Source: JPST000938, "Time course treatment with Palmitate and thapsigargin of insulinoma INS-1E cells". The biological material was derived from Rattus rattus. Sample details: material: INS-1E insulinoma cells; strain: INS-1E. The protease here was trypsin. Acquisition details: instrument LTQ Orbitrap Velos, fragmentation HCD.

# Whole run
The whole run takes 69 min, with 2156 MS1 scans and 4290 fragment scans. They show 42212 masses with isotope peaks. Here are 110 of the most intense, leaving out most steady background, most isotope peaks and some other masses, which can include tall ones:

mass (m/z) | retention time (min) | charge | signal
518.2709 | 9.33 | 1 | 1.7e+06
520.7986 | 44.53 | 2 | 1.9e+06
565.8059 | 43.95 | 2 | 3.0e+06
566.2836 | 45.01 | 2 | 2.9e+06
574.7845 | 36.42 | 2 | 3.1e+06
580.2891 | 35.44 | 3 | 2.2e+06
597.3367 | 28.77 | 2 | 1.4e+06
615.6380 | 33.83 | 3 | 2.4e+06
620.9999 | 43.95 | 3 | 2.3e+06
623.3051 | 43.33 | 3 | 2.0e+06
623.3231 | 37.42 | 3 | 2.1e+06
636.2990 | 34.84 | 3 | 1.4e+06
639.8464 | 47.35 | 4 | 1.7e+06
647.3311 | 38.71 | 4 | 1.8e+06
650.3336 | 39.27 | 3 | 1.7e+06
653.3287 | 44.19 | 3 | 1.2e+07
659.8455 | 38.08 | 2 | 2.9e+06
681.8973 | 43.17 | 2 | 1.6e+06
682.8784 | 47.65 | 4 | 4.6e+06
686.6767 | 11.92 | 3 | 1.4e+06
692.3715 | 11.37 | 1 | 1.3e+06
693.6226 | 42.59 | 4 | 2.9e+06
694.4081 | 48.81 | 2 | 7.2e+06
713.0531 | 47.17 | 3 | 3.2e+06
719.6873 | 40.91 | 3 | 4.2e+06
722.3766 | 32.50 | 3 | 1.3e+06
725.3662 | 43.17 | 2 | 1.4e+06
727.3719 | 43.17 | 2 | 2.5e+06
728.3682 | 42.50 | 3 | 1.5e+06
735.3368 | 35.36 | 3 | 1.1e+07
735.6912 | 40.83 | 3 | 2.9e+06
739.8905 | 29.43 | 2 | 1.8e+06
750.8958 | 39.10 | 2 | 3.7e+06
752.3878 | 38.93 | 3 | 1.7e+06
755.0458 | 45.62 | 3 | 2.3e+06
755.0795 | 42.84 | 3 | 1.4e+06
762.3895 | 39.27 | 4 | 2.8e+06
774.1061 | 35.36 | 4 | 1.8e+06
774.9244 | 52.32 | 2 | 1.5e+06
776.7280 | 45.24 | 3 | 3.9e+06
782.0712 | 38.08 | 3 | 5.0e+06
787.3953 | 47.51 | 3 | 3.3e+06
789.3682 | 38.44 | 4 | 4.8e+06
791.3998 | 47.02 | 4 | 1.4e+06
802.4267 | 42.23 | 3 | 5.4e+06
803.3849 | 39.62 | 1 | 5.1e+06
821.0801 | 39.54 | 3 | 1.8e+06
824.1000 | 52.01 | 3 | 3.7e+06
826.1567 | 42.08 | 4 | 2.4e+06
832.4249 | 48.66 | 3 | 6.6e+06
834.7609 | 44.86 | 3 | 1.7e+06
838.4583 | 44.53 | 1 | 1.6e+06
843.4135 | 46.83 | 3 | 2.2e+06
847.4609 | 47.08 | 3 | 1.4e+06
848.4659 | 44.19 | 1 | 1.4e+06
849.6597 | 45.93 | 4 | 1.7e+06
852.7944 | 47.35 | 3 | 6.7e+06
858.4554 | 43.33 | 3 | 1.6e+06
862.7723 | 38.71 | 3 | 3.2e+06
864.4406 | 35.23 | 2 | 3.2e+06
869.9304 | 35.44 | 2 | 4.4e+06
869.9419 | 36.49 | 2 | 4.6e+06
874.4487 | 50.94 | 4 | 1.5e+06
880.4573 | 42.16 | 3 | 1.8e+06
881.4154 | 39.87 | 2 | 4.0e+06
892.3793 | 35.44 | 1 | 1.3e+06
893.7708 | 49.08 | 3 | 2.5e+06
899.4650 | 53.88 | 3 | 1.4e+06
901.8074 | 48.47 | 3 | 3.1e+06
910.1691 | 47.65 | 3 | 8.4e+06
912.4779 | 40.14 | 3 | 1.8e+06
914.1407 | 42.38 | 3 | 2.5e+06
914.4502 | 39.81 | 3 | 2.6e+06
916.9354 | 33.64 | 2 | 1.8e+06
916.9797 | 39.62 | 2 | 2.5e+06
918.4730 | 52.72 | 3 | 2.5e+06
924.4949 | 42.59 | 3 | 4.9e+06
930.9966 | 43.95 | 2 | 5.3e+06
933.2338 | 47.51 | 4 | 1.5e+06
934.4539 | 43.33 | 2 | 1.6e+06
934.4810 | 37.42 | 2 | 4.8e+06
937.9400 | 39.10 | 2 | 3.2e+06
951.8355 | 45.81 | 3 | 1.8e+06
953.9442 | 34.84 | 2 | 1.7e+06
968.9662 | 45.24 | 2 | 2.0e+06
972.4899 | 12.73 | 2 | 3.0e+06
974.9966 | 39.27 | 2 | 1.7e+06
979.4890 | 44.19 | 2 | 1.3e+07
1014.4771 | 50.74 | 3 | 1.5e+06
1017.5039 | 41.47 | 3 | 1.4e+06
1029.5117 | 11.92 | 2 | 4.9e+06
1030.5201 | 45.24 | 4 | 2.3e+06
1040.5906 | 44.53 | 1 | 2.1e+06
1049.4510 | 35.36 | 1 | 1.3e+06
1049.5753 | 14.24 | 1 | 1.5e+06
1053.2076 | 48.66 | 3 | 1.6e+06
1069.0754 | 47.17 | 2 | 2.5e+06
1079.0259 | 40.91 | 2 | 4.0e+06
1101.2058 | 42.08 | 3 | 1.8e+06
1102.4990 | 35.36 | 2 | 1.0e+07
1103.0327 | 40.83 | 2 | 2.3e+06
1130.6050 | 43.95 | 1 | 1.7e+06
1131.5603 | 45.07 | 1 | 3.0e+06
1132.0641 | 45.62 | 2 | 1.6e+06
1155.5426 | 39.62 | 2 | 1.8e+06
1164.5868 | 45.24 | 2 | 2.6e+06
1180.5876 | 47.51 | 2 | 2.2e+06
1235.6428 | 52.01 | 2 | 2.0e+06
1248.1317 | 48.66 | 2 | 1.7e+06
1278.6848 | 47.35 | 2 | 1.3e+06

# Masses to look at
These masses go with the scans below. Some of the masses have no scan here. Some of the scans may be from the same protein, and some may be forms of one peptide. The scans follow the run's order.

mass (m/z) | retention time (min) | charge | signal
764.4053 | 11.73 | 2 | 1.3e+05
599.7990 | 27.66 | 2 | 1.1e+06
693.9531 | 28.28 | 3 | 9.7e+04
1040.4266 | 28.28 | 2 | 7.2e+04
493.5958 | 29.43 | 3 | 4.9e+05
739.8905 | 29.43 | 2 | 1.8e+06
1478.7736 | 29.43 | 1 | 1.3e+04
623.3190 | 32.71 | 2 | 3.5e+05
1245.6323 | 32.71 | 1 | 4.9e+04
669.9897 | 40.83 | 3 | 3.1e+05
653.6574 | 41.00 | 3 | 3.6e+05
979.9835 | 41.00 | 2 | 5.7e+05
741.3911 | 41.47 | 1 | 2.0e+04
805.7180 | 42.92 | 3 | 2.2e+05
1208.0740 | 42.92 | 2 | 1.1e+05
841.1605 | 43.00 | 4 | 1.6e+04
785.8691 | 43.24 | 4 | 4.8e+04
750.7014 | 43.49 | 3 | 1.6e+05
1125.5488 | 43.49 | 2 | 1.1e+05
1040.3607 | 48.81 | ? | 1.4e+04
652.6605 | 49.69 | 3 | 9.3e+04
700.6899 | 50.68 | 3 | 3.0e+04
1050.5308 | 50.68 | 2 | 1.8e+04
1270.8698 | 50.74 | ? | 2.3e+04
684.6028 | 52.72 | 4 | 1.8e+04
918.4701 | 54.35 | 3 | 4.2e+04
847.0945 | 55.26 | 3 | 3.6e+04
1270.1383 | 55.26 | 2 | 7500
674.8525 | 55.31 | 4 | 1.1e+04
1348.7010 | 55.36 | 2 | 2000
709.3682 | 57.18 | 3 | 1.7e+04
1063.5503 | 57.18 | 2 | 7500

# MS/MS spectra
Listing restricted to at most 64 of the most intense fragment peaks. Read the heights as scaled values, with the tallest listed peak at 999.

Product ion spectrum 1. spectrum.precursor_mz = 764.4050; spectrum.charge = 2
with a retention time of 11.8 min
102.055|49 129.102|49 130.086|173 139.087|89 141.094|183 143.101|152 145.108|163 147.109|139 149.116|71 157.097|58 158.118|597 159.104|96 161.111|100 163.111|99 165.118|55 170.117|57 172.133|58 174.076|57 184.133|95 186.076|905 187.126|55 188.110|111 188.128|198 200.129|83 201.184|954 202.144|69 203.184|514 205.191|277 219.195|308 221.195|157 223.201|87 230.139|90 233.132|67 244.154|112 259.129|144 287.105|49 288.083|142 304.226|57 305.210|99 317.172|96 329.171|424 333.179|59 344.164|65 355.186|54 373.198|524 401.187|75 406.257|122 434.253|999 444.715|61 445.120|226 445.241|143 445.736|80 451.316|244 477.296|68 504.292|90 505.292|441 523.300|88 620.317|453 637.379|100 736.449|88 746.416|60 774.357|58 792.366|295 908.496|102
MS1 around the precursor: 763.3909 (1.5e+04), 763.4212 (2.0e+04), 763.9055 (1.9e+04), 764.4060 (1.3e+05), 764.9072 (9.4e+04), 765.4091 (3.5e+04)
First choice: (+304.21)-EAN(+0.98)GDVGEK(+304.21) (confidence 99%)
Assigned peaks:
* 102.055 = immonium E
* 288.083 = int. N(+0.98)GD
* 305.210 = tag ion
* 406.257 = a1
* 434.253 = b1
* 451.316 = y1
* 477.296 = a2
* 505.292 = b2
* 620.317 = b3
* 637.379 = y3
* 736.449 = y4
* 774.357 = b5-H2O
* 792.366 = b5
* 908.496 = y6

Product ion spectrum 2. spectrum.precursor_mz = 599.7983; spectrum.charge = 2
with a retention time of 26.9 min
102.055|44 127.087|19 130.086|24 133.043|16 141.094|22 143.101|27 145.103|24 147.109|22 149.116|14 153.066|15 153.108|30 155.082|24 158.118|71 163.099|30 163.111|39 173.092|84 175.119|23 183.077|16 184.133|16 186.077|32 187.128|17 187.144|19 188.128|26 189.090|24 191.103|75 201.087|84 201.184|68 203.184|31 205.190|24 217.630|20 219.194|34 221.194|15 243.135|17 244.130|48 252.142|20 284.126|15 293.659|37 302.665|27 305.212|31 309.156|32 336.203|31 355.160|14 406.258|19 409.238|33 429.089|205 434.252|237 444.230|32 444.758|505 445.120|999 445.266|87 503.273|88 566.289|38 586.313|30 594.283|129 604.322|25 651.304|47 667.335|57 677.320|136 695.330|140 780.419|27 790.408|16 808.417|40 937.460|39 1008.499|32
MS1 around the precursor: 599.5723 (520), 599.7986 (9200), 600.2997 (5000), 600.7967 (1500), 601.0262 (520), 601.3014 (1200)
First choice: (+304.21)-EC(+57.02)TIEATA (confidence 99%)
Assigned peaks:
* 102.055 = immonium E
* 133.043 = immonium C(cam)
* 173.092 = y2-H2O
* 191.103 = y2
* 244.130 = y3-H2O
* 305.212 = tag ion
* 406.258 = a1
* 434.252 = b1
* 566.289 = a2
* 594.283 = b2
* 667.335 = a3
* 677.320 = b3-H2O
* 695.330 = b3
* 780.419 = a4
* 790.408 = b4-H2O
* 808.417 = b4
* 937.460 = b5
* 1008.499 = b6

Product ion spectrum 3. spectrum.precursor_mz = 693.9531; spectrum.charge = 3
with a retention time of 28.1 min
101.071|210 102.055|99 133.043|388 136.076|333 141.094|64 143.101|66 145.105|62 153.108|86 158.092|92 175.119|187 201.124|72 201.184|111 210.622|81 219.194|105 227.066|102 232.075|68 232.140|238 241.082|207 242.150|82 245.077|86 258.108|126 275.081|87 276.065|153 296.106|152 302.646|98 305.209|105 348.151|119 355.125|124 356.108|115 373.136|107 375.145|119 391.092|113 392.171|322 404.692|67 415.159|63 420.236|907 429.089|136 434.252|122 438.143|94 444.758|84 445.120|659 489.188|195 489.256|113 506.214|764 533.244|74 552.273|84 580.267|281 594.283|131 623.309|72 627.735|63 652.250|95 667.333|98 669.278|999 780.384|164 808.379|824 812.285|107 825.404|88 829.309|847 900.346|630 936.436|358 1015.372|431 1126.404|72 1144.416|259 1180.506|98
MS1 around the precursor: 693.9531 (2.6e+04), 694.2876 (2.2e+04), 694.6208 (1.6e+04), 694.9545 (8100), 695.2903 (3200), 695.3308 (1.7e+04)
First choice: (+304.21)-DC(+57.02)DLQEDAC(+57.02)YNC(+57.02)GR (confidence 99%)
Assigned peaks:
* 101.071 = immonium Q
* 102.055 = immonium E
* 133.043 = immonium C(cam)
* 136.076 = immonium Y
* 158.092 = y1-NH3
* 175.119 = y1
* 227.066 = int. ED-H2O
* 232.075 = int. AC(+57.02)
* 232.140 = y2
* 242.150 = int. LQ
* 245.077 = int. ED
* 258.108 = int. QE
* 275.081 = int. NC(+57.02)
* 276.065 = int. C(+57.02)D
* 305.209 = tag ion
* 355.125 = int. QED-H2O
* 373.136 = int. QED
* 375.145 = y3-NH3
* 392.171 = y3
* 415.159 = y6++
* 420.236 = b1
* 438.143 = int. C(+57.02)YN
* 489.188 = y4-NH3
* 506.214 = y4
* 552.273 = a2
* 580.267 = b2
* 627.735 = y10-H2O++
* 652.250 = y5-NH3
* 669.278 = y5
* 780.384 = a4
* 808.379 = b4
* 812.285 = y6-NH3
* 829.309 = y6
* 900.346 = y7
* 936.436 = b5
* 1015.372 = y8
* 1126.404 = y9-H2O
* 1144.416 = y9
* 1180.506 = b7

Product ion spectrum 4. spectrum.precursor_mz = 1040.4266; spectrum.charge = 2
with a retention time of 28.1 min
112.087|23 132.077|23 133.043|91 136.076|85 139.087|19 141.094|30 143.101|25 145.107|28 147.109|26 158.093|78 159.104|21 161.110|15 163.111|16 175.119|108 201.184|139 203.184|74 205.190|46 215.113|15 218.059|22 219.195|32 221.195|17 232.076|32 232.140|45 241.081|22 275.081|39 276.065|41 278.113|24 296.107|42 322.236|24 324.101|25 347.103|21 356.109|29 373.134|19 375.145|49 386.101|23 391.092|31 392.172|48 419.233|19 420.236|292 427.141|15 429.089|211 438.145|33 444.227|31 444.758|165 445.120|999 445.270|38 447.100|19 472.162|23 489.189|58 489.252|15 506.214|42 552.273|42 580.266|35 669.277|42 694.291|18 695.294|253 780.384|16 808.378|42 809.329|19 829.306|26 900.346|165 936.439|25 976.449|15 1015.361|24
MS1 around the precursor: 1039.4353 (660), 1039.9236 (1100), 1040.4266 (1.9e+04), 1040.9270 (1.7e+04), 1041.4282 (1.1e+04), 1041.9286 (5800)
Same neutral mass as scan 3, at another charge and at about the same time. Shared peaks include scan 3's y1, y2, y3, y4, y5, y6, y7 and y8.
First choice: (+304.21)-DC(+57.02)DLQEDAC(+57.02)YNC(+57.02)GR (confidence 99%)
Assigned peaks:
* 112.087 = immonium R-NH3
* 133.043 = immonium C(cam)
* 136.076 = immonium Y
* 158.093 = y1-NH3
* 175.119 = y1
* 215.113 = y2-NH3
* 232.140 = y2
* 347.103 = int. DAC(+57.02)
* 373.134 = int. QED
* 375.145 = y3-NH3
* 392.172 = y3
* 420.236 = b1
* 438.145 = int. C(+57.02)YN
* 489.189 = y4-NH3
* 506.214 = y4
* 552.273 = a2
* 580.266 = b2
* 669.277 = y5
* 695.294 = b3
* 780.384 = a4
* 808.378 = b4
* 829.306 = y6
* 900.346 = y7
* 936.439 = b5
* 1015.361 = y8

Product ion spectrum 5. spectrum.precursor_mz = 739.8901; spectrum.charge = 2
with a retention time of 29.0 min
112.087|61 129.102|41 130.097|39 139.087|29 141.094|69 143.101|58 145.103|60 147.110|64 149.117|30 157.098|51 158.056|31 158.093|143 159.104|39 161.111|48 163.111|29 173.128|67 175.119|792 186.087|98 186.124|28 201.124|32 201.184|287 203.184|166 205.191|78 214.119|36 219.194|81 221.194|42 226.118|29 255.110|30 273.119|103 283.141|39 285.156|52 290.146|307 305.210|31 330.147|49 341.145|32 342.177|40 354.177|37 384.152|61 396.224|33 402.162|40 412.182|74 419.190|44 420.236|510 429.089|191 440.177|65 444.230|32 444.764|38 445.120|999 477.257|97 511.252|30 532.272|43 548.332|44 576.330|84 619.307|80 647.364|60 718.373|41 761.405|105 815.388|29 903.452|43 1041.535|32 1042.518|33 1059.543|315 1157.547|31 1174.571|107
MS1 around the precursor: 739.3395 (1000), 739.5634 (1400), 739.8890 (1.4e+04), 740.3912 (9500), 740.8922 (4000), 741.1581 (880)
First choice: (+304.21)-DGVANVSIEDR (confidence 99%)
Assigned peaks:
* 112.087 = immonium R-NH3
* 129.102 = int. GV-CO
* 157.098 = int. GV
* 158.093 = y1-NH3
* 173.128 = int. SI-CO
* 175.119 = y1
* 186.087 = int. AN
* 186.124 = int. NV-CO
* 201.124 = int. SI
* 214.119 = int. NV
* 273.119 = y2-NH3
* 285.156 = int. VAN
* 290.146 = y2
* 305.210 = tag ion
* 342.177 = int. GVAN
* 402.162 = y3-NH3
* 419.190 = y3
* 420.236 = b1
* 477.257 = b2
* 532.272 = y4
* 548.332 = a3
* 576.330 = b3
* 619.307 = y5
* 647.364 = b4
* 718.373 = y6
* 761.405 = b5
* 815.388 = y7-NH3
* 903.452 = y8
* 1041.535 = y10-H2O
* 1042.518 = y10-NH3
* 1059.543 = y10

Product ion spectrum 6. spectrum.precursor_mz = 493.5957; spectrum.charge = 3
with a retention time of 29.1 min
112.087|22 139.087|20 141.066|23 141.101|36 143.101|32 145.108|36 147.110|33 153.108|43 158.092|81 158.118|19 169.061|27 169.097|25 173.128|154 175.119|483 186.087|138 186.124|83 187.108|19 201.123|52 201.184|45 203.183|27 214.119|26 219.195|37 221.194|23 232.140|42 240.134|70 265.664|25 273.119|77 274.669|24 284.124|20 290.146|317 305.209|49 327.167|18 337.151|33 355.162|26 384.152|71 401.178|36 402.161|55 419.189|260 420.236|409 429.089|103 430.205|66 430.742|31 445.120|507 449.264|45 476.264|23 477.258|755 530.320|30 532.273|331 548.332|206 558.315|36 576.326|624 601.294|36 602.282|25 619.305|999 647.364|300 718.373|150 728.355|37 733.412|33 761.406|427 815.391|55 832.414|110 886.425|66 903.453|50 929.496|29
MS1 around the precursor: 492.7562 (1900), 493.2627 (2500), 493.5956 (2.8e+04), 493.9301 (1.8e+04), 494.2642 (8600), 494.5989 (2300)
The same neutral mass as scan 5, at another charge and at about the same time. Shared peaks include that scan's b5, y1, y2, y3, y4, y5, y6 and y8.
First choice: (+304.21)-DGVANVSIEDR (confidence 99%)
Assigned peaks:
* 112.087 = immonium R-NH3
* 158.092 = y1-NH3
* 169.097 = int. VS-H2O
* 173.128 = int. SI-CO
* 175.119 = y1
* 186.087 = int. AN
* 186.124 = int. NV-CO
* 187.108 = int. VS
* 201.123 = int. SI
* 214.119 = int. NV
* 273.119 = y2-NH3
* 290.146 = y2
* 305.209 = tag ion
* 401.178 = y3-H2O
* 402.161 = y3-NH3
* 419.189 = y3
* 420.236 = b1
* 449.264 = a2
* 477.258 = b2
* 532.273 = y4
* 548.332 = a3
* 558.315 = b3-H2O
* 576.326 = b3
* 601.294 = y5-H2O
* 602.282 = y5-NH3
* 619.305 = y5
* 647.364 = b4
* 718.373 = y6
* 733.412 = a5
* 761.406 = b5
* 815.391 = y7-NH3
* 832.414 = y7
* 886.425 = y8-NH3
* 903.453 = y8
* 929.496 = b7-H2O

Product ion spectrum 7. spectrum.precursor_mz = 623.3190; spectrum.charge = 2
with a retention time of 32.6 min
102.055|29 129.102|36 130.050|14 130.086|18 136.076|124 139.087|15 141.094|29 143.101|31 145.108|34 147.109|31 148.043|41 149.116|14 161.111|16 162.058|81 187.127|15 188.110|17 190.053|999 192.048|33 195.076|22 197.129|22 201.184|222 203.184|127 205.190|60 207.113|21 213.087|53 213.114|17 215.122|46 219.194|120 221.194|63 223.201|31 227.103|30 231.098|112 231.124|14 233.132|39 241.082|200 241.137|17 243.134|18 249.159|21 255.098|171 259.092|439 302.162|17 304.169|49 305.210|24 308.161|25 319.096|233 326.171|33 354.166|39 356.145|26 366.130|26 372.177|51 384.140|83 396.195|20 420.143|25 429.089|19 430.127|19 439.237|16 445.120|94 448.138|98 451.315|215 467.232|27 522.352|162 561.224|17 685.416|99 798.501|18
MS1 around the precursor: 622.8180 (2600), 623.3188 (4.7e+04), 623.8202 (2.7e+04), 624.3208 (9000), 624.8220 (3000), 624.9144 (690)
First choice: (+42.01)-M(+15.99)EEIYAK(+304.21) (confidence 99%)
Assigned peaks:
* 102.055 = immonium E
* 136.076 = immonium Y
* 162.058 = a1
* 190.053 = b1
* 231.098 = int. EE-CO
* 241.082 = int. EE-H2O
* 243.134 = int. EI
* 255.098 = b2-CH4SO
* 259.092 = int. EE
* 305.210 = tag ion
* 319.096 = b2
* 354.166 = int. EEI-H2O
* 372.177 = int. EEI
* 384.140 = b3-CH4SO
* 420.143 = a3
* 430.127 = b3-H2O
* 448.138 = b3
* 451.315 = y1
* 522.352 = y2
* 561.224 = b4
* 685.416 = y3
* 798.501 = y4

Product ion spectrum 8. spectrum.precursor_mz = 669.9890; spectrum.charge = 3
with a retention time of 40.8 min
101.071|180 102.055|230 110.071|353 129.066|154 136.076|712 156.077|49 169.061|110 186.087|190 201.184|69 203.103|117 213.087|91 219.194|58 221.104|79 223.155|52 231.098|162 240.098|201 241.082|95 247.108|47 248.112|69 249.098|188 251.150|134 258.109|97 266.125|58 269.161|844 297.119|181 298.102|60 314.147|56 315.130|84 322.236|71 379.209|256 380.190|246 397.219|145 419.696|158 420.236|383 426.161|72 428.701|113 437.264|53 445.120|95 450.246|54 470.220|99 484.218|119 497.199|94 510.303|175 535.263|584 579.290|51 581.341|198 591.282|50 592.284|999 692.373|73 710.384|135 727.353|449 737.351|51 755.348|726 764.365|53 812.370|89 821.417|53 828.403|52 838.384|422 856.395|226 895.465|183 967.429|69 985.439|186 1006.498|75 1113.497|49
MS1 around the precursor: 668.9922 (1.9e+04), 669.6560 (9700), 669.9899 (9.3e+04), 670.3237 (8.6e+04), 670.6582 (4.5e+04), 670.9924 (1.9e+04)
First choice: (+304.21)-DDGYTEQGQEALQHL (confidence 99%)
Assigned peaks:
* 101.071 = immonium Q
* 102.055 = immonium E
* 110.071 = immonium H
* 136.076 = immonium Y
* 186.087 = int. QG
* 203.103 = int. TE-CO
* 213.087 = int. TE-H2O
* 231.098 = int. TE
* 240.098 = int. EQ-H2O
* 251.150 = y2-H2O
* 258.109 = int. EQ
* 266.125 = int. QH
* 269.161 = y2
* 297.119 = int. EQG-H2O
* 314.147 = int. QGQ
* 315.130 = int. EQG
* 379.209 = y3-H2O
* 380.190 = y3-NH3
* 397.219 = y3
* 420.236 = b1
* 450.246 = int. ALQH
* 510.303 = y4
* 535.263 = b2
* 581.341 = y5
* 592.284 = b3
* 692.373 = y6-H2O
* 710.384 = y6
* 727.353 = a4
* 737.351 = y13++
* 755.348 = b4
* 821.417 = y7-NH3
* 828.403 = a5
* 838.384 = b5-H2O
* 856.395 = b5
* 895.465 = y8
* 967.429 = b6-H2O
* 985.439 = b6
* 1006.498 = y9-NH3
* 1113.497 = b7

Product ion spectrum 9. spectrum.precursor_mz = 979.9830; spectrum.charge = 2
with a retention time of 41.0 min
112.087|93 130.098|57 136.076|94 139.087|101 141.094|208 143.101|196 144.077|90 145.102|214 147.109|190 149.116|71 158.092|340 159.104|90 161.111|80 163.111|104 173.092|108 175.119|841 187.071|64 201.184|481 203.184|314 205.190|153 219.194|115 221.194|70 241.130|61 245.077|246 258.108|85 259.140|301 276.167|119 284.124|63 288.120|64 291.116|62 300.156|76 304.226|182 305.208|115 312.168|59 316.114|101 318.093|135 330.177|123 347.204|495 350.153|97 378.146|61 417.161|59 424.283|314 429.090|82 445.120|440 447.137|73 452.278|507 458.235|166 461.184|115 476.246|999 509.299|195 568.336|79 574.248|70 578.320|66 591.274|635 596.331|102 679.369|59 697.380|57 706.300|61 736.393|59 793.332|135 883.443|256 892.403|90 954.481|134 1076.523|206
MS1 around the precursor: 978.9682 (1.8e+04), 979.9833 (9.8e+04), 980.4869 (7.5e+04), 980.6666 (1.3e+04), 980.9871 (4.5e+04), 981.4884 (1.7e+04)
First choice: (+304.21)-FGSTADALVSDDEATR (confidence 99%)
Assigned peaks:
* 112.087 = immonium R-NH3
* 158.092 = y1-NH3
* 173.092 = int. TA
* 175.119 = y1
* 187.071 = int. AD
* 245.077 = int. DE
* 258.108 = int. ADA
* 259.140 = y2-NH3
* 276.167 = y2
* 288.120 = int. TAD
* 300.156 = int. DAL
* 305.208 = tag ion
* 316.114 = int. DEA
* 318.093 = int. SDD
* 330.177 = y3-NH3
* 347.204 = y3
* 417.161 = int. VSDD
* 424.283 = a1
* 447.137 = int. SDDE
* 452.278 = b1
* 458.235 = y4-H2O
* 476.246 = y4
* 509.299 = b2
* 568.336 = a3
* 574.248 = y5-NH3
* 578.320 = b3-H2O
* 591.274 = y5
* 596.331 = b3
* 679.369 = b4-H2O
* 697.380 = b4
* 706.300 = y6
* 793.332 = y7
* 883.443 = b6
* 892.403 = y8
* 954.481 = b7
* 1076.523 = y10

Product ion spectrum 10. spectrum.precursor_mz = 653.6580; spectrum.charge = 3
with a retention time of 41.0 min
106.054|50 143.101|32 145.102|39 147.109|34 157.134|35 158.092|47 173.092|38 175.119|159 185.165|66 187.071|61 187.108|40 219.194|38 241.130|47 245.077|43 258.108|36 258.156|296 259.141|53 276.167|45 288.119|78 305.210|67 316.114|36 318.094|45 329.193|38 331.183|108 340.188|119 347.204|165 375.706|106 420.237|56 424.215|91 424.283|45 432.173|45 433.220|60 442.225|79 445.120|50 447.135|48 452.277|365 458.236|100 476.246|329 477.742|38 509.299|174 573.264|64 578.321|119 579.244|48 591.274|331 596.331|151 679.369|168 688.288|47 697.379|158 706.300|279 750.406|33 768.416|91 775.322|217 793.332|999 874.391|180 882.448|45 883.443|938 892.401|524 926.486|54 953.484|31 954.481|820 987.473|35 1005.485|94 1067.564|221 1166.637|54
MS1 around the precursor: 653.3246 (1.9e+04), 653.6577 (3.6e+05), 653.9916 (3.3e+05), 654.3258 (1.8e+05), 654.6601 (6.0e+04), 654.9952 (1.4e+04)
The same neutral mass as scan 9, at another charge and at about the same time. Shared peaks include scan 9's y1, y2, y3, y4, y5, y6, y7 and y8.
First choice: (+304.21)-FGSTADALVSDDEATR (confidence 99%)
Assigned peaks:
* 158.092 = y1-NH3
* 173.092 = int. TA
* 175.119 = y1
* 187.071 = int. AD
* 187.108 = int. VS
* 245.077 = int. DE
* 258.108 = int. ADA
* 258.156 = y2-H2O
* 259.141 = y2-NH3
* 276.167 = y2
* 288.119 = int. TAD
* 305.210 = tag ion
* 316.114 = int. DEA
* 318.094 = int. SDD
* 329.193 = y3-H2O
* 347.204 = y3
* 424.283 = a1
* 447.135 = int. SDDE
* 452.277 = b1
* 458.236 = y4-H2O
* 476.246 = y4
* 509.299 = b2
* 573.264 = y5-H2O
* 578.321 = b3-H2O
* 591.274 = y5
* 596.331 = b3
* 679.369 = b4-H2O
* 688.288 = y6-H2O
* 697.379 = b4
* 706.300 = y6
* 750.406 = b5-H2O
* 768.416 = b5
* 775.322 = y7-H2O
* 793.332 = y7
* 874.391 = y8-H2O
* 883.443 = b6
* 892.401 = y8
* 926.486 = a7
* 954.481 = b7
* 987.473 = y9-H2O
* 1005.485 = y9
* 1067.564 = b8
* 1166.637 = b9

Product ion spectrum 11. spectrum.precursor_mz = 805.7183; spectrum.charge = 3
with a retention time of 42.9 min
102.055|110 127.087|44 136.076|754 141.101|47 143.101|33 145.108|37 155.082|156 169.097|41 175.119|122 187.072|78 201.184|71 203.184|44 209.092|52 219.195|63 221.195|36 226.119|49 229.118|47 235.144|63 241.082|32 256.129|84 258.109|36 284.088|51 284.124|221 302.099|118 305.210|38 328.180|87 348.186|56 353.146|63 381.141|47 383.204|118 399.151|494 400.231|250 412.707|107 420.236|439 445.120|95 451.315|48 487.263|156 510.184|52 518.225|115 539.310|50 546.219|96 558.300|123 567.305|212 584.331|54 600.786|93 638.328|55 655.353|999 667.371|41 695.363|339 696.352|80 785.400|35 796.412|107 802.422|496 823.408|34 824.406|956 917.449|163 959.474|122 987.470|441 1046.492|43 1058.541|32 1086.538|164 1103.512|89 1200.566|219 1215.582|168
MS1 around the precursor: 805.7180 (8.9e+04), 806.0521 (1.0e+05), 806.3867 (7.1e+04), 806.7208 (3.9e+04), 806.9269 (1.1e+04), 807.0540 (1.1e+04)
First choice: (+304.21)-DFQEYVEPGEDFPASPQR (confidence 99%)
Assigned peaks:
* 102.055 = immonium E
* 127.087 = int. PG-CO
* 136.076 = immonium Y
* 141.101 = int. PA-CO
* 155.082 = int. PG
* 169.097 = int. PA
* 175.119 = y1
* 187.072 = int. GE
* 226.119 = int. PQ
* 229.118 = int. VE
* 256.129 = int. PAS
* 258.109 = int. QE
* 284.088 = int. GED-H2O
* 284.124 = int. EPG
* 302.099 = int. GED
* 305.210 = tag ion
* 328.180 = y6++
* 383.204 = y3-NH3
* 399.151 = int. PGED
* 400.231 = y3
* 420.236 = b1
* 487.263 = y4
* 539.310 = a2
* 546.219 = int. PGEDF
* 558.300 = y5
* 567.305 = b2
* 600.786 = y11++
* 638.328 = y6-NH3
* 655.353 = y6
* 667.371 = a3
* 695.363 = b3
* 785.400 = y7-NH3
* 796.412 = a4
* 802.422 = y7
* 824.406 = b4
* 917.449 = y8
* 959.474 = a5
* 987.470 = b5
* 1046.492 = y9
* 1058.541 = a6
* 1086.538 = b6
* 1103.512 = y10
* 1200.566 = y11
* 1215.582 = b7

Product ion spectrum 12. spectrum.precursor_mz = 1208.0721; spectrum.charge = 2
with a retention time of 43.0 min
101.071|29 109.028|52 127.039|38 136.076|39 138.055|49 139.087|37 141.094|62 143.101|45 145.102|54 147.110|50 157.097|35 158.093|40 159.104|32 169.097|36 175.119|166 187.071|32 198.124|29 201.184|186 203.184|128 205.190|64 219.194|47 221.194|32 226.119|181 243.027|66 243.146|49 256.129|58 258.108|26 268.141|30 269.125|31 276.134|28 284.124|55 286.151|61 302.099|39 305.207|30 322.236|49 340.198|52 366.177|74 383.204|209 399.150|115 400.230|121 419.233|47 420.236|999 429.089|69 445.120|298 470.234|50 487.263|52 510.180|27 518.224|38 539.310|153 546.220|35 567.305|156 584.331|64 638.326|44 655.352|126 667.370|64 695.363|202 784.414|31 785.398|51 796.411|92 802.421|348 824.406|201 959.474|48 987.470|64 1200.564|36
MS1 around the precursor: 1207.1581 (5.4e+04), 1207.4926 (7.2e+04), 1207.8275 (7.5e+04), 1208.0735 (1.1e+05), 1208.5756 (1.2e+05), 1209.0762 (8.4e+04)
Same neutral mass as scan 11, at another charge and at about the same time. Recurring here: that scan's b4, b5, y1, y3, y4, y6, y7 and y11.
First choice: (+304.21)-DFQEYVEPGEDFPASPQR (confidence 99%)
Assigned peaks:
* 101.071 = immonium Q
* 136.076 = immonium Y
* 158.093 = y1-NH3
* 169.097 = int. PA
* 175.119 = y1
* 187.071 = int. GE
* 198.124 = int. PQ-CO
* 226.119 = int. PQ
* 256.129 = int. PAS
* 258.108 = int. QE
* 276.134 = int. FQ
* 284.124 = int. EPG
* 286.151 = y2-NH3
* 302.099 = int. GED
* 305.207 = tag ion
* 383.204 = y3-NH3
* 399.150 = int. PGED
* 400.230 = y3
* 420.236 = b1
* 470.234 = y4-NH3
* 487.263 = y4
* 539.310 = a2
* 546.220 = int. PGEDF
* 567.305 = b2
* 638.326 = y6-NH3
* 655.352 = y6
* 667.370 = a3
* 695.363 = b3
* 784.414 = y7-H2O
* 785.398 = y7-NH3
* 796.411 = a4
* 802.421 = y7
* 824.406 = b4
* 959.474 = a5
* 987.470 = b5
* 1200.564 = y11

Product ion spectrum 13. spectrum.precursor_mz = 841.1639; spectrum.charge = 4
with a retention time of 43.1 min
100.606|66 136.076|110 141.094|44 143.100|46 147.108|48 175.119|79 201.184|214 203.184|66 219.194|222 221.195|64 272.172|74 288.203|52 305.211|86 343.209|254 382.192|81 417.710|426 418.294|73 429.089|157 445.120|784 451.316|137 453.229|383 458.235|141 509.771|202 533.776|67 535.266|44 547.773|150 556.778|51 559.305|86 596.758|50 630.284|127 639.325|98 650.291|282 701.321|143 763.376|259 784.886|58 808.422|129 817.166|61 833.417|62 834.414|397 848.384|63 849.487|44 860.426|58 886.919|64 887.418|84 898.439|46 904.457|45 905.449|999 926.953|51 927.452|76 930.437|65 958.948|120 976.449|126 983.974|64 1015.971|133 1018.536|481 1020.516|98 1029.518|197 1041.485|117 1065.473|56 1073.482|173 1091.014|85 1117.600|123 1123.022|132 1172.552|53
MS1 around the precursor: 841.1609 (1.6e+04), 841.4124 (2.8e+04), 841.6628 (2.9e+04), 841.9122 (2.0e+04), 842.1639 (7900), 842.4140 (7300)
First choice: (+304.21)-DDDIAALVVDNGSGM(+15.99)C(+57.02)K(+304.21)AGFAGDDAPR (confidence 99%)
Assigned peaks:
* 175.119 = y1
* 272.172 = y2
* 305.211 = tag ion
* 343.209 = y3
* 458.235 = y4
* 535.266 = b2
* 630.284 = y6
* 650.291 = b3
* 701.321 = y7
* 763.376 = b4
* 784.886 = y12++
* 834.414 = b5
* 848.384 = y8
* 886.919 = y14++
* 887.418 = y14++ 13C
* 898.439 = y15-CH4SO++
* 905.449 = b6
* 926.953 = y16-CH4SO++
* 927.452 = y16-CH4SO++ 13C
* 930.437 = y15++
* 958.948 = y16++
* 976.449 = y10
* 983.974 = y17-CH4SO++
* 1015.971 = y17++
* 1018.536 = b7
* 1041.485 = y18-CH4SO++
* 1073.482 = y18++
* 1091.014 = y19-CH4SO++
* 1117.600 = b8
* 1123.022 = y19++
* 1172.552 = y20++

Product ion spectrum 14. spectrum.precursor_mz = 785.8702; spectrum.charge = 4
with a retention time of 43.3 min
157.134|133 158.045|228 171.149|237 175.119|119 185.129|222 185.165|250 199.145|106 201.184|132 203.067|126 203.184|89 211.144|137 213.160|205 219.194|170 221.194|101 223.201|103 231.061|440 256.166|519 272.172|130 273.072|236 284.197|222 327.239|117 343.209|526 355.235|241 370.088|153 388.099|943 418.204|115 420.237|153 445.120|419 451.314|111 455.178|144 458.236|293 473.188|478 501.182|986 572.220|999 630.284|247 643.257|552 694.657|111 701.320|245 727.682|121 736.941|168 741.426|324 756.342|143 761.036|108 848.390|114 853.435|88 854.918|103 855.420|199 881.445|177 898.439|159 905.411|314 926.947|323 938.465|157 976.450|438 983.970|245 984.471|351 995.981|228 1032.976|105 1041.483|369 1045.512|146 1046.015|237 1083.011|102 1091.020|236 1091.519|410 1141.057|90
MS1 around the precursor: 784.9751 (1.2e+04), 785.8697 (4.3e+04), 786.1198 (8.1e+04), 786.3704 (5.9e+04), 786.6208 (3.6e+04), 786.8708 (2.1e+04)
First choice: not identified

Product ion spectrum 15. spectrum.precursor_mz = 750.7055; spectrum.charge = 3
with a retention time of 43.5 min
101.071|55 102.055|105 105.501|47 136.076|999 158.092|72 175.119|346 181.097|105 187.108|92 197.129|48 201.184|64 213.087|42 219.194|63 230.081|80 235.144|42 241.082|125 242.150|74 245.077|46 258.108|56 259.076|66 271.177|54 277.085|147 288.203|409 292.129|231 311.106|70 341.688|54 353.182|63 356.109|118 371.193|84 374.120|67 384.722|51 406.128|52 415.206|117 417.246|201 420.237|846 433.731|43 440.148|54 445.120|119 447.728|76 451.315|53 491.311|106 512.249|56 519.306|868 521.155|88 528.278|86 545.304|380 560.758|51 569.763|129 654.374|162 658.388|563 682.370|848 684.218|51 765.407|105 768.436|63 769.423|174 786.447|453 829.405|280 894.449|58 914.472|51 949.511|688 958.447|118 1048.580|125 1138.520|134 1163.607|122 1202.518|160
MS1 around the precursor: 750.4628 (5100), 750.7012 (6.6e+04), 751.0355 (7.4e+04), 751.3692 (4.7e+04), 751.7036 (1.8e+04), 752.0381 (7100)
First choice: (+304.21)-DVYM(+15.99)EEDVYQLQELR (confidence 90%)
Assigned peaks:
* 101.071 = immonium Q
* 102.055 = immonium E
* 136.076 = immonium Y
* 158.092 = y1-NH3
* 175.119 = y1
* 242.150 = int. QL
* 245.077 = int. ED
* 258.108 = int. QE
* 259.076 = int. M(+15.99)E-H2O
* 271.177 = y2-NH3
* 277.085 = int. M(+15.99)E
* 288.203 = y2
* 292.129 = int. YQ
* 311.106 = int. YM(+15.99)
* 353.182 = int. LQE-H2O
* 356.109 = int. EED-H2O
* 371.193 = int. LQE
* 374.120 = int. EED
* 384.722 = y6-H2O++
* 406.128 = int. M(+15.99)EE
* 417.246 = y3
* 420.237 = b1
* 440.148 = int. YM(+15.99)E
* 491.311 = a2
* 519.306 = b2
* 521.155 = int. M(+15.99)EED
* 528.278 = y4-NH3
* 545.304 = y4
* 654.374 = a3
* 658.388 = y5
* 682.370 = b3
* 765.407 = b4-CH4SO
* 768.436 = y6-H2O
* 769.423 = y6-NH3
* 786.447 = y6
* 829.405 = b4
* 894.449 = b5-CH4SO
* 949.511 = y7
* 958.447 = b5
* 1048.580 = y8
* 1138.520 = b7-CH4SO
* 1163.607 = y9
* 1202.518 = b7

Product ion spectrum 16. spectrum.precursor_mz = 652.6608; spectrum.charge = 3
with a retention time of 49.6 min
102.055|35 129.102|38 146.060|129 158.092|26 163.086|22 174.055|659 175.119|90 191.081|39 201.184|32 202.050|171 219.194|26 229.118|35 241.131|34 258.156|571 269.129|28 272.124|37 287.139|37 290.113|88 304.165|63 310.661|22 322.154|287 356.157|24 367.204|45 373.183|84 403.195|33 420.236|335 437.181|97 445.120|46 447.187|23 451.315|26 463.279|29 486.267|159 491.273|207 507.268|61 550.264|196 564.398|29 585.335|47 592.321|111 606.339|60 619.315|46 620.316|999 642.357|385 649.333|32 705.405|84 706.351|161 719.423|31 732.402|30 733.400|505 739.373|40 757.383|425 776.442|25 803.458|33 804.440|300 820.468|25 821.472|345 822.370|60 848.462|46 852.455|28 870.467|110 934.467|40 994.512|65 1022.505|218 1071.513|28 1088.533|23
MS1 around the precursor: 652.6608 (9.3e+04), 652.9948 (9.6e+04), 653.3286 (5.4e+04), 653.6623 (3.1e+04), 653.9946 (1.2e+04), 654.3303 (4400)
First choice: (+42.01)-MDIELTQSPALAVSPGER (confidence 45%); (+304.21)-ASC(+57.02)TGSPARSC(+57.02)WRR (confidence 20%)
Assigned peaks (top candidate):
* 102.055 = immonium E
* 146.060 = a1
* 158.092 = y1-NH3
* 174.055 = b1
* 175.119 = y1
* 287.139 = y2-NH3
* 304.165 = y2
* 606.339 = y12++

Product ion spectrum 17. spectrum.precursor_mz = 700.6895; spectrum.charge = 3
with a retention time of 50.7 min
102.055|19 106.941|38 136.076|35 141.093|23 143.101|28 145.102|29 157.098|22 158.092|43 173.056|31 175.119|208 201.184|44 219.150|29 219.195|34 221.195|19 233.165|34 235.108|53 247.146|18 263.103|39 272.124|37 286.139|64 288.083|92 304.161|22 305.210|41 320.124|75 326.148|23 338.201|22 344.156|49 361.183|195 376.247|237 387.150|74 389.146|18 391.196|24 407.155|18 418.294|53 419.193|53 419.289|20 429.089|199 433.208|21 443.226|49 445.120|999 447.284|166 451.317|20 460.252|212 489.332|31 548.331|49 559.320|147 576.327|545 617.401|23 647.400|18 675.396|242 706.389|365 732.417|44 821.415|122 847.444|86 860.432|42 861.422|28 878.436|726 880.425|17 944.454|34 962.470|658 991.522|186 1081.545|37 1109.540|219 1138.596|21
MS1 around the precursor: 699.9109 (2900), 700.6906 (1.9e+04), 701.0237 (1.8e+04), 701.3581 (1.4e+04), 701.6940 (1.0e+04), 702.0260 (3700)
First choice: (+304.21)-AAEVGDDFLGDFVVGER (confidence 99%)
Assigned peaks:
* 102.055 = immonium E
* 157.098 = int. VG
* 158.092 = y1-NH3
* 173.056 = int. GD
* 175.119 = y1
* 219.150 = int. FV-CO
* 235.108 = int. DF-CO
* 247.146 = int. FV
* 263.103 = int. DF
* 272.124 = int. VGD
* 286.139 = int. EVG
* 288.083 = int. GDD
* 304.161 = y2
* 305.210 = tag ion
* 320.124 = int. GDF
* 344.156 = y3-NH3
* 361.183 = y3
* 376.247 = b1
* 387.150 = int. VGDD
* 419.193 = int. GDFV
* 419.289 = a2
* 433.208 = int. DFLG
* 443.226 = y4-NH3
* 447.284 = b2
* 460.252 = y4
* 548.331 = a3
* 559.320 = y5
* 576.327 = b3
* 647.400 = a4
* 675.396 = b4
* 706.389 = y6
* 732.417 = b5
* 821.415 = y7
* 847.444 = b6
* 860.432 = y8-H2O
* 861.422 = y8-H2O 13C
* 878.436 = y8
* 944.454 = b7-H2O
* 962.470 = b7
* 991.522 = y9
* 1081.545 = a8
* 1109.540 = b8
* 1138.596 = y10

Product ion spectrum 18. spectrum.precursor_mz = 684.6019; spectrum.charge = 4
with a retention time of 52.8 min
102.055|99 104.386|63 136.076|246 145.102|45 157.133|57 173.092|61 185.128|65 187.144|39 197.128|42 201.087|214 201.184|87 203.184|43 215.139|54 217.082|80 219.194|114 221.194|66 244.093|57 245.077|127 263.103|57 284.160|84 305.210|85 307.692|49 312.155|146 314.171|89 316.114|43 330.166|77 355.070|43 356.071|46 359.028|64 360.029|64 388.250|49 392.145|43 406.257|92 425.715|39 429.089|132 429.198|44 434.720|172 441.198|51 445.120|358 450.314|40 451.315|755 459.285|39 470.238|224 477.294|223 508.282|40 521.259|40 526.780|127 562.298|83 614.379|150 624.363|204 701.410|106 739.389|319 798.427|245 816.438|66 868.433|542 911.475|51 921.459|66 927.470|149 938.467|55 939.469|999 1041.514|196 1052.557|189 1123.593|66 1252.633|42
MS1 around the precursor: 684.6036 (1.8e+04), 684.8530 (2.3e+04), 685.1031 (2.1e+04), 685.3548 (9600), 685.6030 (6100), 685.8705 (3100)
First choice: (+304.21)-TAFDEAIAELDTLNED(-18.01)SYK(+304.21) (confidence 65%); (+304.21)-TAFDEAIAELDTLNE(-18.01)DSYK(+304.21) (confidence 20%)
Assigned peaks (top candidate):
* 102.055 = immonium E
* 136.076 = immonium Y
* 157.133 = int. AI-CO
* 173.092 = int. EA-CO
* 185.128 = int. AI
* 187.144 = int. TL-CO
* 197.128 = int. TL-H2O
* 201.087 = int. EA
* 215.139 = int. TL
* 217.082 = int. DT
* 244.093 = int. NE
* 245.077 = int. DE
* 263.103 = int. FD
* 305.210 = tag ion
* 307.692 = y2++
* 312.155 = int. LDT-H2O
* 314.171 = int. EAI
* 316.114 = int. DEA
* 330.166 = int. LDT
* 392.145 = int. FDE
* 406.257 = b1
* 429.198 = int. DEAI
* 451.315 = y1
* 459.285 = b2-H2O
* 477.294 = b2
* 521.259 = y6++
* 614.379 = y2
* 624.363 = b3
* 701.410 = y3
* 739.389 = b4
* 798.427 = y4
* 868.433 = b5
* 911.475 = a6
* 921.459 = b6-H2O
* 927.470 = y5
* 939.469 = b6
* 1041.514 = y6
* 1052.557 = b7
* 1123.593 = b8
* 1252.633 = b9

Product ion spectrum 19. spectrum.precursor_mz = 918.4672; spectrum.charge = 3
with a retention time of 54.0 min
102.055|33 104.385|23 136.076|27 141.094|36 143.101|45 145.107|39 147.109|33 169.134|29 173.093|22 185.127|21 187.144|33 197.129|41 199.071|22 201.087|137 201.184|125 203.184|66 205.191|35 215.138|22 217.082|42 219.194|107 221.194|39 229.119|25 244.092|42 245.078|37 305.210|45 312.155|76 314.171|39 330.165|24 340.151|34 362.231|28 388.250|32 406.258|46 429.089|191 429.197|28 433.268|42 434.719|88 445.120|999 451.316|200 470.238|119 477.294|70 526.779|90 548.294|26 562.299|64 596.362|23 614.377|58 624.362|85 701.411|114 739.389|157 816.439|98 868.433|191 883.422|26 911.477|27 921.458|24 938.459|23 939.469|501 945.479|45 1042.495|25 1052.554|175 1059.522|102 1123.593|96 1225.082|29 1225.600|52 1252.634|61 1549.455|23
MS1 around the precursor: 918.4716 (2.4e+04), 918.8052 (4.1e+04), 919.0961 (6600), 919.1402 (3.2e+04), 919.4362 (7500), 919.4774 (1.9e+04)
First choice: (+304.21)-TAFDEAIAELDTLNEDSYK(+304.21) (confidence 99%)
Assigned peaks:
* 102.055 = immonium E
* 136.076 = immonium Y
* 305.210 = tag ion
* 312.155 = int. LDT-H2O
* 314.171 = int. EAI
* 330.165 = int. LDT
* 406.258 = b1
* 429.197 = int. DEAI
* 451.316 = y1
* 477.294 = b2
* 596.362 = a3
* 614.377 = y2
* 624.362 = b3
* 701.411 = y3
* 739.389 = b4
* 816.439 = y4
* 868.433 = b5
* 911.477 = a6
* 921.458 = b6-H2O
* 939.469 = b6
* 945.479 = y5
* 1042.495 = y6-NH3
* 1052.554 = b7
* 1059.522 = y6
* 1123.593 = b8
* 1252.634 = b9

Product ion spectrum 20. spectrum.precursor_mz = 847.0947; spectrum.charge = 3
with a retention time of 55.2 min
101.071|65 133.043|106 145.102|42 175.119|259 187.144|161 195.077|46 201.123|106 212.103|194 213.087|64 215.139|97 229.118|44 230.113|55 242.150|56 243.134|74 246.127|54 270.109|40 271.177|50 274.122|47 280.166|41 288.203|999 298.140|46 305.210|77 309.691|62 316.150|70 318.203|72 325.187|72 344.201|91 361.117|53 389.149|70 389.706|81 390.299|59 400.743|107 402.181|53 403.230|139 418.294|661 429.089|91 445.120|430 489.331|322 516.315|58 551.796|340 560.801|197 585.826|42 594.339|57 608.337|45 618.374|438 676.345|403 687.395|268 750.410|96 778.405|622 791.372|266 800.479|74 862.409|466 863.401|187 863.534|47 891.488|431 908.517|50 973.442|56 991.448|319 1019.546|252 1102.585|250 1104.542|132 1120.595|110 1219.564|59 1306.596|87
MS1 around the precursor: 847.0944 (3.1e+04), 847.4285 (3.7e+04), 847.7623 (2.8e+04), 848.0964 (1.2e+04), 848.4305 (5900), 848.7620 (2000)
First choice: (+304.21)-IAEC(+57.02)LQTISDLEADC(+57.02)LDLR (confidence 99%)
Assigned peaks:
* 101.071 = immonium Q
* 133.043 = immonium C(cam)
* 175.119 = y1
* 187.144 = int. TI-CO
* 201.123 = int. IS
* 212.103 = int. QT-H2O
* 215.139 = int. TI
* 229.118 = int. DL
* 230.113 = int. QT
* 242.150 = int. LQ
* 243.134 = int. LE
* 246.127 = int. C(+57.02)L-CO
* 271.177 = y2-NH3
* 274.122 = int. C(+57.02)L
* 288.203 = y2
* 298.140 = int. ISD-H2O
* 305.210 = tag ion
* 316.150 = int. ISD
* 361.117 = int. AEC(+57.02)
* 389.149 = int. DC(+57.02)L
* 390.299 = a1
* 402.181 = int. C(+57.02)LQ
* 403.230 = y3
* 418.294 = b1
* 489.331 = b2
* 516.315 = y4
* 618.374 = b3
* 676.345 = y5
* 750.410 = a4
* 778.405 = b4
* 791.372 = y6
* 862.409 = y7
* 863.401 = y7 13C
* 891.488 = b5
* 973.442 = y8-H2O
* 991.448 = y8
* 1019.546 = b6
* 1102.585 = b7-H2O
* 1104.542 = y9
* 1120.595 = b7
* 1219.564 = y10
* 1306.596 = y11

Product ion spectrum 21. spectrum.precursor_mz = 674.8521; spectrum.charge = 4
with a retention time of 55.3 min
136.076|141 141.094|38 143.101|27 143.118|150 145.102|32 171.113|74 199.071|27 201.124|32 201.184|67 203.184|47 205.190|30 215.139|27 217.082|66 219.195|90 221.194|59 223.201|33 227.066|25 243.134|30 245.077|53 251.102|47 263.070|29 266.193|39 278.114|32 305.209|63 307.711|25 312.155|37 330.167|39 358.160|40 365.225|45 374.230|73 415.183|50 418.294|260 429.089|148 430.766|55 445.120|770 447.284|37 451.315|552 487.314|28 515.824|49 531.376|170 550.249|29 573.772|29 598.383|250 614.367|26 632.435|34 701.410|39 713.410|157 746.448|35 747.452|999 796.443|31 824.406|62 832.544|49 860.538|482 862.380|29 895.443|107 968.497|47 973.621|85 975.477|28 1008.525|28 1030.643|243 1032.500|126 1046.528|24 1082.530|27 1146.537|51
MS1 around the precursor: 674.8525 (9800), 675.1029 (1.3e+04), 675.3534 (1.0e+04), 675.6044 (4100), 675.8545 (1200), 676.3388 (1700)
First choice: (+304.21)-LLTDILGIEDYNGDM(+15.99)DFK(+304.21) (confidence 99%)
Assigned peaks:
* 136.076 = immonium Y
* 143.118 = int. LG-CO
* 171.113 = int. LG
* 199.071 = int. TD-H2O
* 215.139 = int. LT
* 217.082 = int. TD
* 227.066 = int. ED-H2O
* 243.134 = int. IE
* 245.077 = int. ED
* 263.070 = int. DM(+15.99)
* 278.114 = int. YN
* 305.209 = tag ion
* 312.155 = int. LTD-H2O
* 330.167 = int. LTD
* 358.160 = int. IED
* 415.183 = int. GIED
* 418.294 = b1
* 451.315 = y1
* 531.376 = b2
* 573.772 = y7++
* 598.383 = y2
* 632.435 = b3
* 713.410 = y3
* 747.452 = b4
* 796.443 = y4-CH4SO
* 832.544 = a5
* 860.538 = b5
* 862.380 = y12++
* 968.497 = y6-CH4SO
* 973.621 = b6
* 975.477 = y5
* 1030.643 = b7
* 1032.500 = y6
* 1082.530 = y7-CH4SO
* 1146.537 = y7

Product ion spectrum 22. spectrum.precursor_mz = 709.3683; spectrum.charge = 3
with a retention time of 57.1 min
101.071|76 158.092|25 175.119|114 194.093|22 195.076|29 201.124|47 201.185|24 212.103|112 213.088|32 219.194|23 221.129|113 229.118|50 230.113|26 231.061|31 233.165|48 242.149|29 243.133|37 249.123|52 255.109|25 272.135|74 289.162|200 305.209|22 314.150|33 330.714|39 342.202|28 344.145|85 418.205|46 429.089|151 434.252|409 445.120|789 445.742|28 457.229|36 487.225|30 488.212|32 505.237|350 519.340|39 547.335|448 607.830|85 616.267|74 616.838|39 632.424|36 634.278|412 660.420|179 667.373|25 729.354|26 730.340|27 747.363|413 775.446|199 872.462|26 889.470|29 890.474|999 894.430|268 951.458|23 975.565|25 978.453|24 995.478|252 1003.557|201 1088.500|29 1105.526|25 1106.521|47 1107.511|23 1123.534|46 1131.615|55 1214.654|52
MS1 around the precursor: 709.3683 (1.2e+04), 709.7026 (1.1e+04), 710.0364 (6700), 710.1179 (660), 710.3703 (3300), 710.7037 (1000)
First choice: (+304.21)-ELLDDLQTFLESENR (confidence 99%)
Assigned peaks:
* 101.071 = immonium Q
* 158.092 = y1-NH3
* 175.119 = y1
* 201.124 = int. LD-CO
* 212.103 = int. QT-H2O
* 221.129 = int. TF-CO
* 229.118 = int. LD
* 230.113 = int. QT
* 231.061 = int. DD
* 242.149 = int. LQ
* 243.133 = int. LE
* 249.123 = int. TF
* 272.135 = y2-NH3
* 289.162 = y2
* 305.209 = tag ion
* 342.202 = int. LLD
* 344.145 = int. LDD
* 418.205 = y3
* 434.252 = b1
* 457.229 = int. LLDD
* 487.225 = y4-H2O
* 488.212 = y4-NH3
* 505.237 = y4
* 519.340 = a2
* 547.335 = b2
* 616.267 = y5-H2O
* 632.424 = a3
* 634.278 = y5
* 660.420 = b3
* 729.354 = y6-H2O
* 730.340 = y6-NH3
* 747.363 = y6
* 775.446 = b4
* 872.462 = b5-H2O
* 890.474 = b5
* 894.430 = y7
* 975.565 = a6
* 978.453 = y8-NH3
* 995.478 = y8
* 1003.557 = b6
* 1105.526 = y9-H2O
* 1106.521 = y9-NH3
* 1107.511 = y9-NH3 13C
* 1123.534 = y9
* 1131.615 = b7
* 1214.654 = b8-H2O

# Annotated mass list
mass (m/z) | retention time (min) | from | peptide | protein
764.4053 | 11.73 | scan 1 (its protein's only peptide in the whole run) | (+304.21)-EAN(+0.98)GDVGEK(+304.21) | Ddx21 (rests on one peptide)
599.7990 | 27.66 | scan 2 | (+304.21)-EC(+57.02)TIEATA | Cnbp
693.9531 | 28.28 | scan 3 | (+304.21)-DC(+57.02)DLQEDAC(+57.02)YNC(+57.02)GR | Cnbp
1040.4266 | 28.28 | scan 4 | (+304.21)-DC(+57.02)DLQEDAC(+57.02)YNC(+57.02)GR | Cnbp
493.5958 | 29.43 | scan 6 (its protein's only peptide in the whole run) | (+304.21)-DGVANVSIEDR | Sod1 (rests on one peptide)
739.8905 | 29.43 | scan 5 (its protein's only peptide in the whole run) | (+304.21)-DGVANVSIEDR | Sod1 (rests on one peptide)
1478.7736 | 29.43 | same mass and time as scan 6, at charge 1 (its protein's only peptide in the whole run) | (+304.21)-DGVANVSIEDR | Sod1 (rests on one peptide)
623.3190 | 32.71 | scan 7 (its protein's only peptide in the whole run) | (+42.01)-M(+15.99)EEIYAK(+304.21) | Nup43 (rests on one peptide)
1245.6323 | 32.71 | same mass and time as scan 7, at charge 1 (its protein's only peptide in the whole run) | (+42.01)-M(+15.99)EEIYAK(+304.21) | Nup43 (rests on one peptide)
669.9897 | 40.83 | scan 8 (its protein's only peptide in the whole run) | (+304.21)-DDGYTEQGQEALQHL | Rilpl1 (rests on one peptide)
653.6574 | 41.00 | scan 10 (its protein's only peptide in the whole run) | (+304.21)-FGSTADALVSDDEATR | Mia3 (rests on one peptide)
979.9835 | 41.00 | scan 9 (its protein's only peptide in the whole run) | (+304.21)-FGSTADALVSDDEATR | Mia3 (rests on one peptide)
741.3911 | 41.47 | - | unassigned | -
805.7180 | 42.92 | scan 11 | (+304.21)-DFQEYVEPGEDFPASPQR | Dync1li1
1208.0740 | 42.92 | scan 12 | (+304.21)-DFQEYVEPGEDFPASPQR | Dync1li1
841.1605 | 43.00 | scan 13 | (+304.21)-DDDIAALVVDNGSGM(+15.99)C(+57.02)K(+304.21)AGFAGDDAPR | Actb
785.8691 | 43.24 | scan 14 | unassigned | -
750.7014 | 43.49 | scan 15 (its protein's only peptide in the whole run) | (+304.21)-DVYM(+15.99)EEDVYQLQELR | Mtcl2 (rests on one peptide)
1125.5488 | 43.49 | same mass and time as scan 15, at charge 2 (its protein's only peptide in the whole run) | (+304.21)-DVYM(+15.99)EEDVYQLQELR | Mtcl2 (rests on one peptide)
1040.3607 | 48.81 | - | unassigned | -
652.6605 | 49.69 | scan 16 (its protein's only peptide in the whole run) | (+42.01)-MDIELTQSPALAVSPGER (only a guess) | Immunglobulin light chain variable region (F8SQR5), if the peptide is right (rests on one peptide)
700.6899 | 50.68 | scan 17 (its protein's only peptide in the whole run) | (+304.21)-AAEVGDDFLGDFVVGER | Clip2 (rests on one peptide)
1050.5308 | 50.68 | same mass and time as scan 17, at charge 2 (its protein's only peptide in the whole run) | (+304.21)-AAEVGDDFLGDFVVGER | Clip2 (rests on one peptide)
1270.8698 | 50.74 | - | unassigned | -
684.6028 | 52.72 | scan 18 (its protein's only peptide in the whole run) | (+304.21)-TAFDEAIAELDTLNED(-18.01)SYK(+304.21) (uncertain) | Ywhaq, if the peptide is right (rests on one peptide)
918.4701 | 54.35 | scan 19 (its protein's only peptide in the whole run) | (+304.21)-TAFDEAIAELDTLNEDSYK(+304.21) | Ywhaq (rests on one peptide)
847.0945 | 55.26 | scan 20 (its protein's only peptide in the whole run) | (+304.21)-IAEC(+57.02)LQTISDLEADC(+57.02)LDLR | Atg16l1 (rests on one peptide)
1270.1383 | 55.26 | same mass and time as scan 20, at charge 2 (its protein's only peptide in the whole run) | (+304.21)-IAEC(+57.02)LQTISDLEADC(+57.02)LDLR | Atg16l1 (rests on one peptide)
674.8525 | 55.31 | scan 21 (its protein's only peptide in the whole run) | (+304.21)-LLTDILGIEDYNGDM(+15.99)DFK(+304.21) | Pnpt1 (rests on one peptide)
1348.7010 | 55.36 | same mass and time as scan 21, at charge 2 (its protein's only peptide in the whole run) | (+304.21)-LLTDILGIEDYNGDM(+15.99)DFK(+304.21) | Pnpt1 (rests on one peptide)
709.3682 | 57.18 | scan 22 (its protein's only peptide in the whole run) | (+304.21)-ELLDDLQTFLESENR | Pus10 (rests on one peptide)
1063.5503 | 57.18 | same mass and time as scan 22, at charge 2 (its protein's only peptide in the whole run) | (+304.21)-ELLDDLQTFLESENR | Pus10 (rests on one peptide)

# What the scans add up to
- Scans 2, 3 and 4: 2 peptides of CCHC-type zinc finger nucleic acid binding protein (Cnbp, P62634, Rattus norvegicus). These scans cover residues 66-79 and 170-177 of its 177 residues.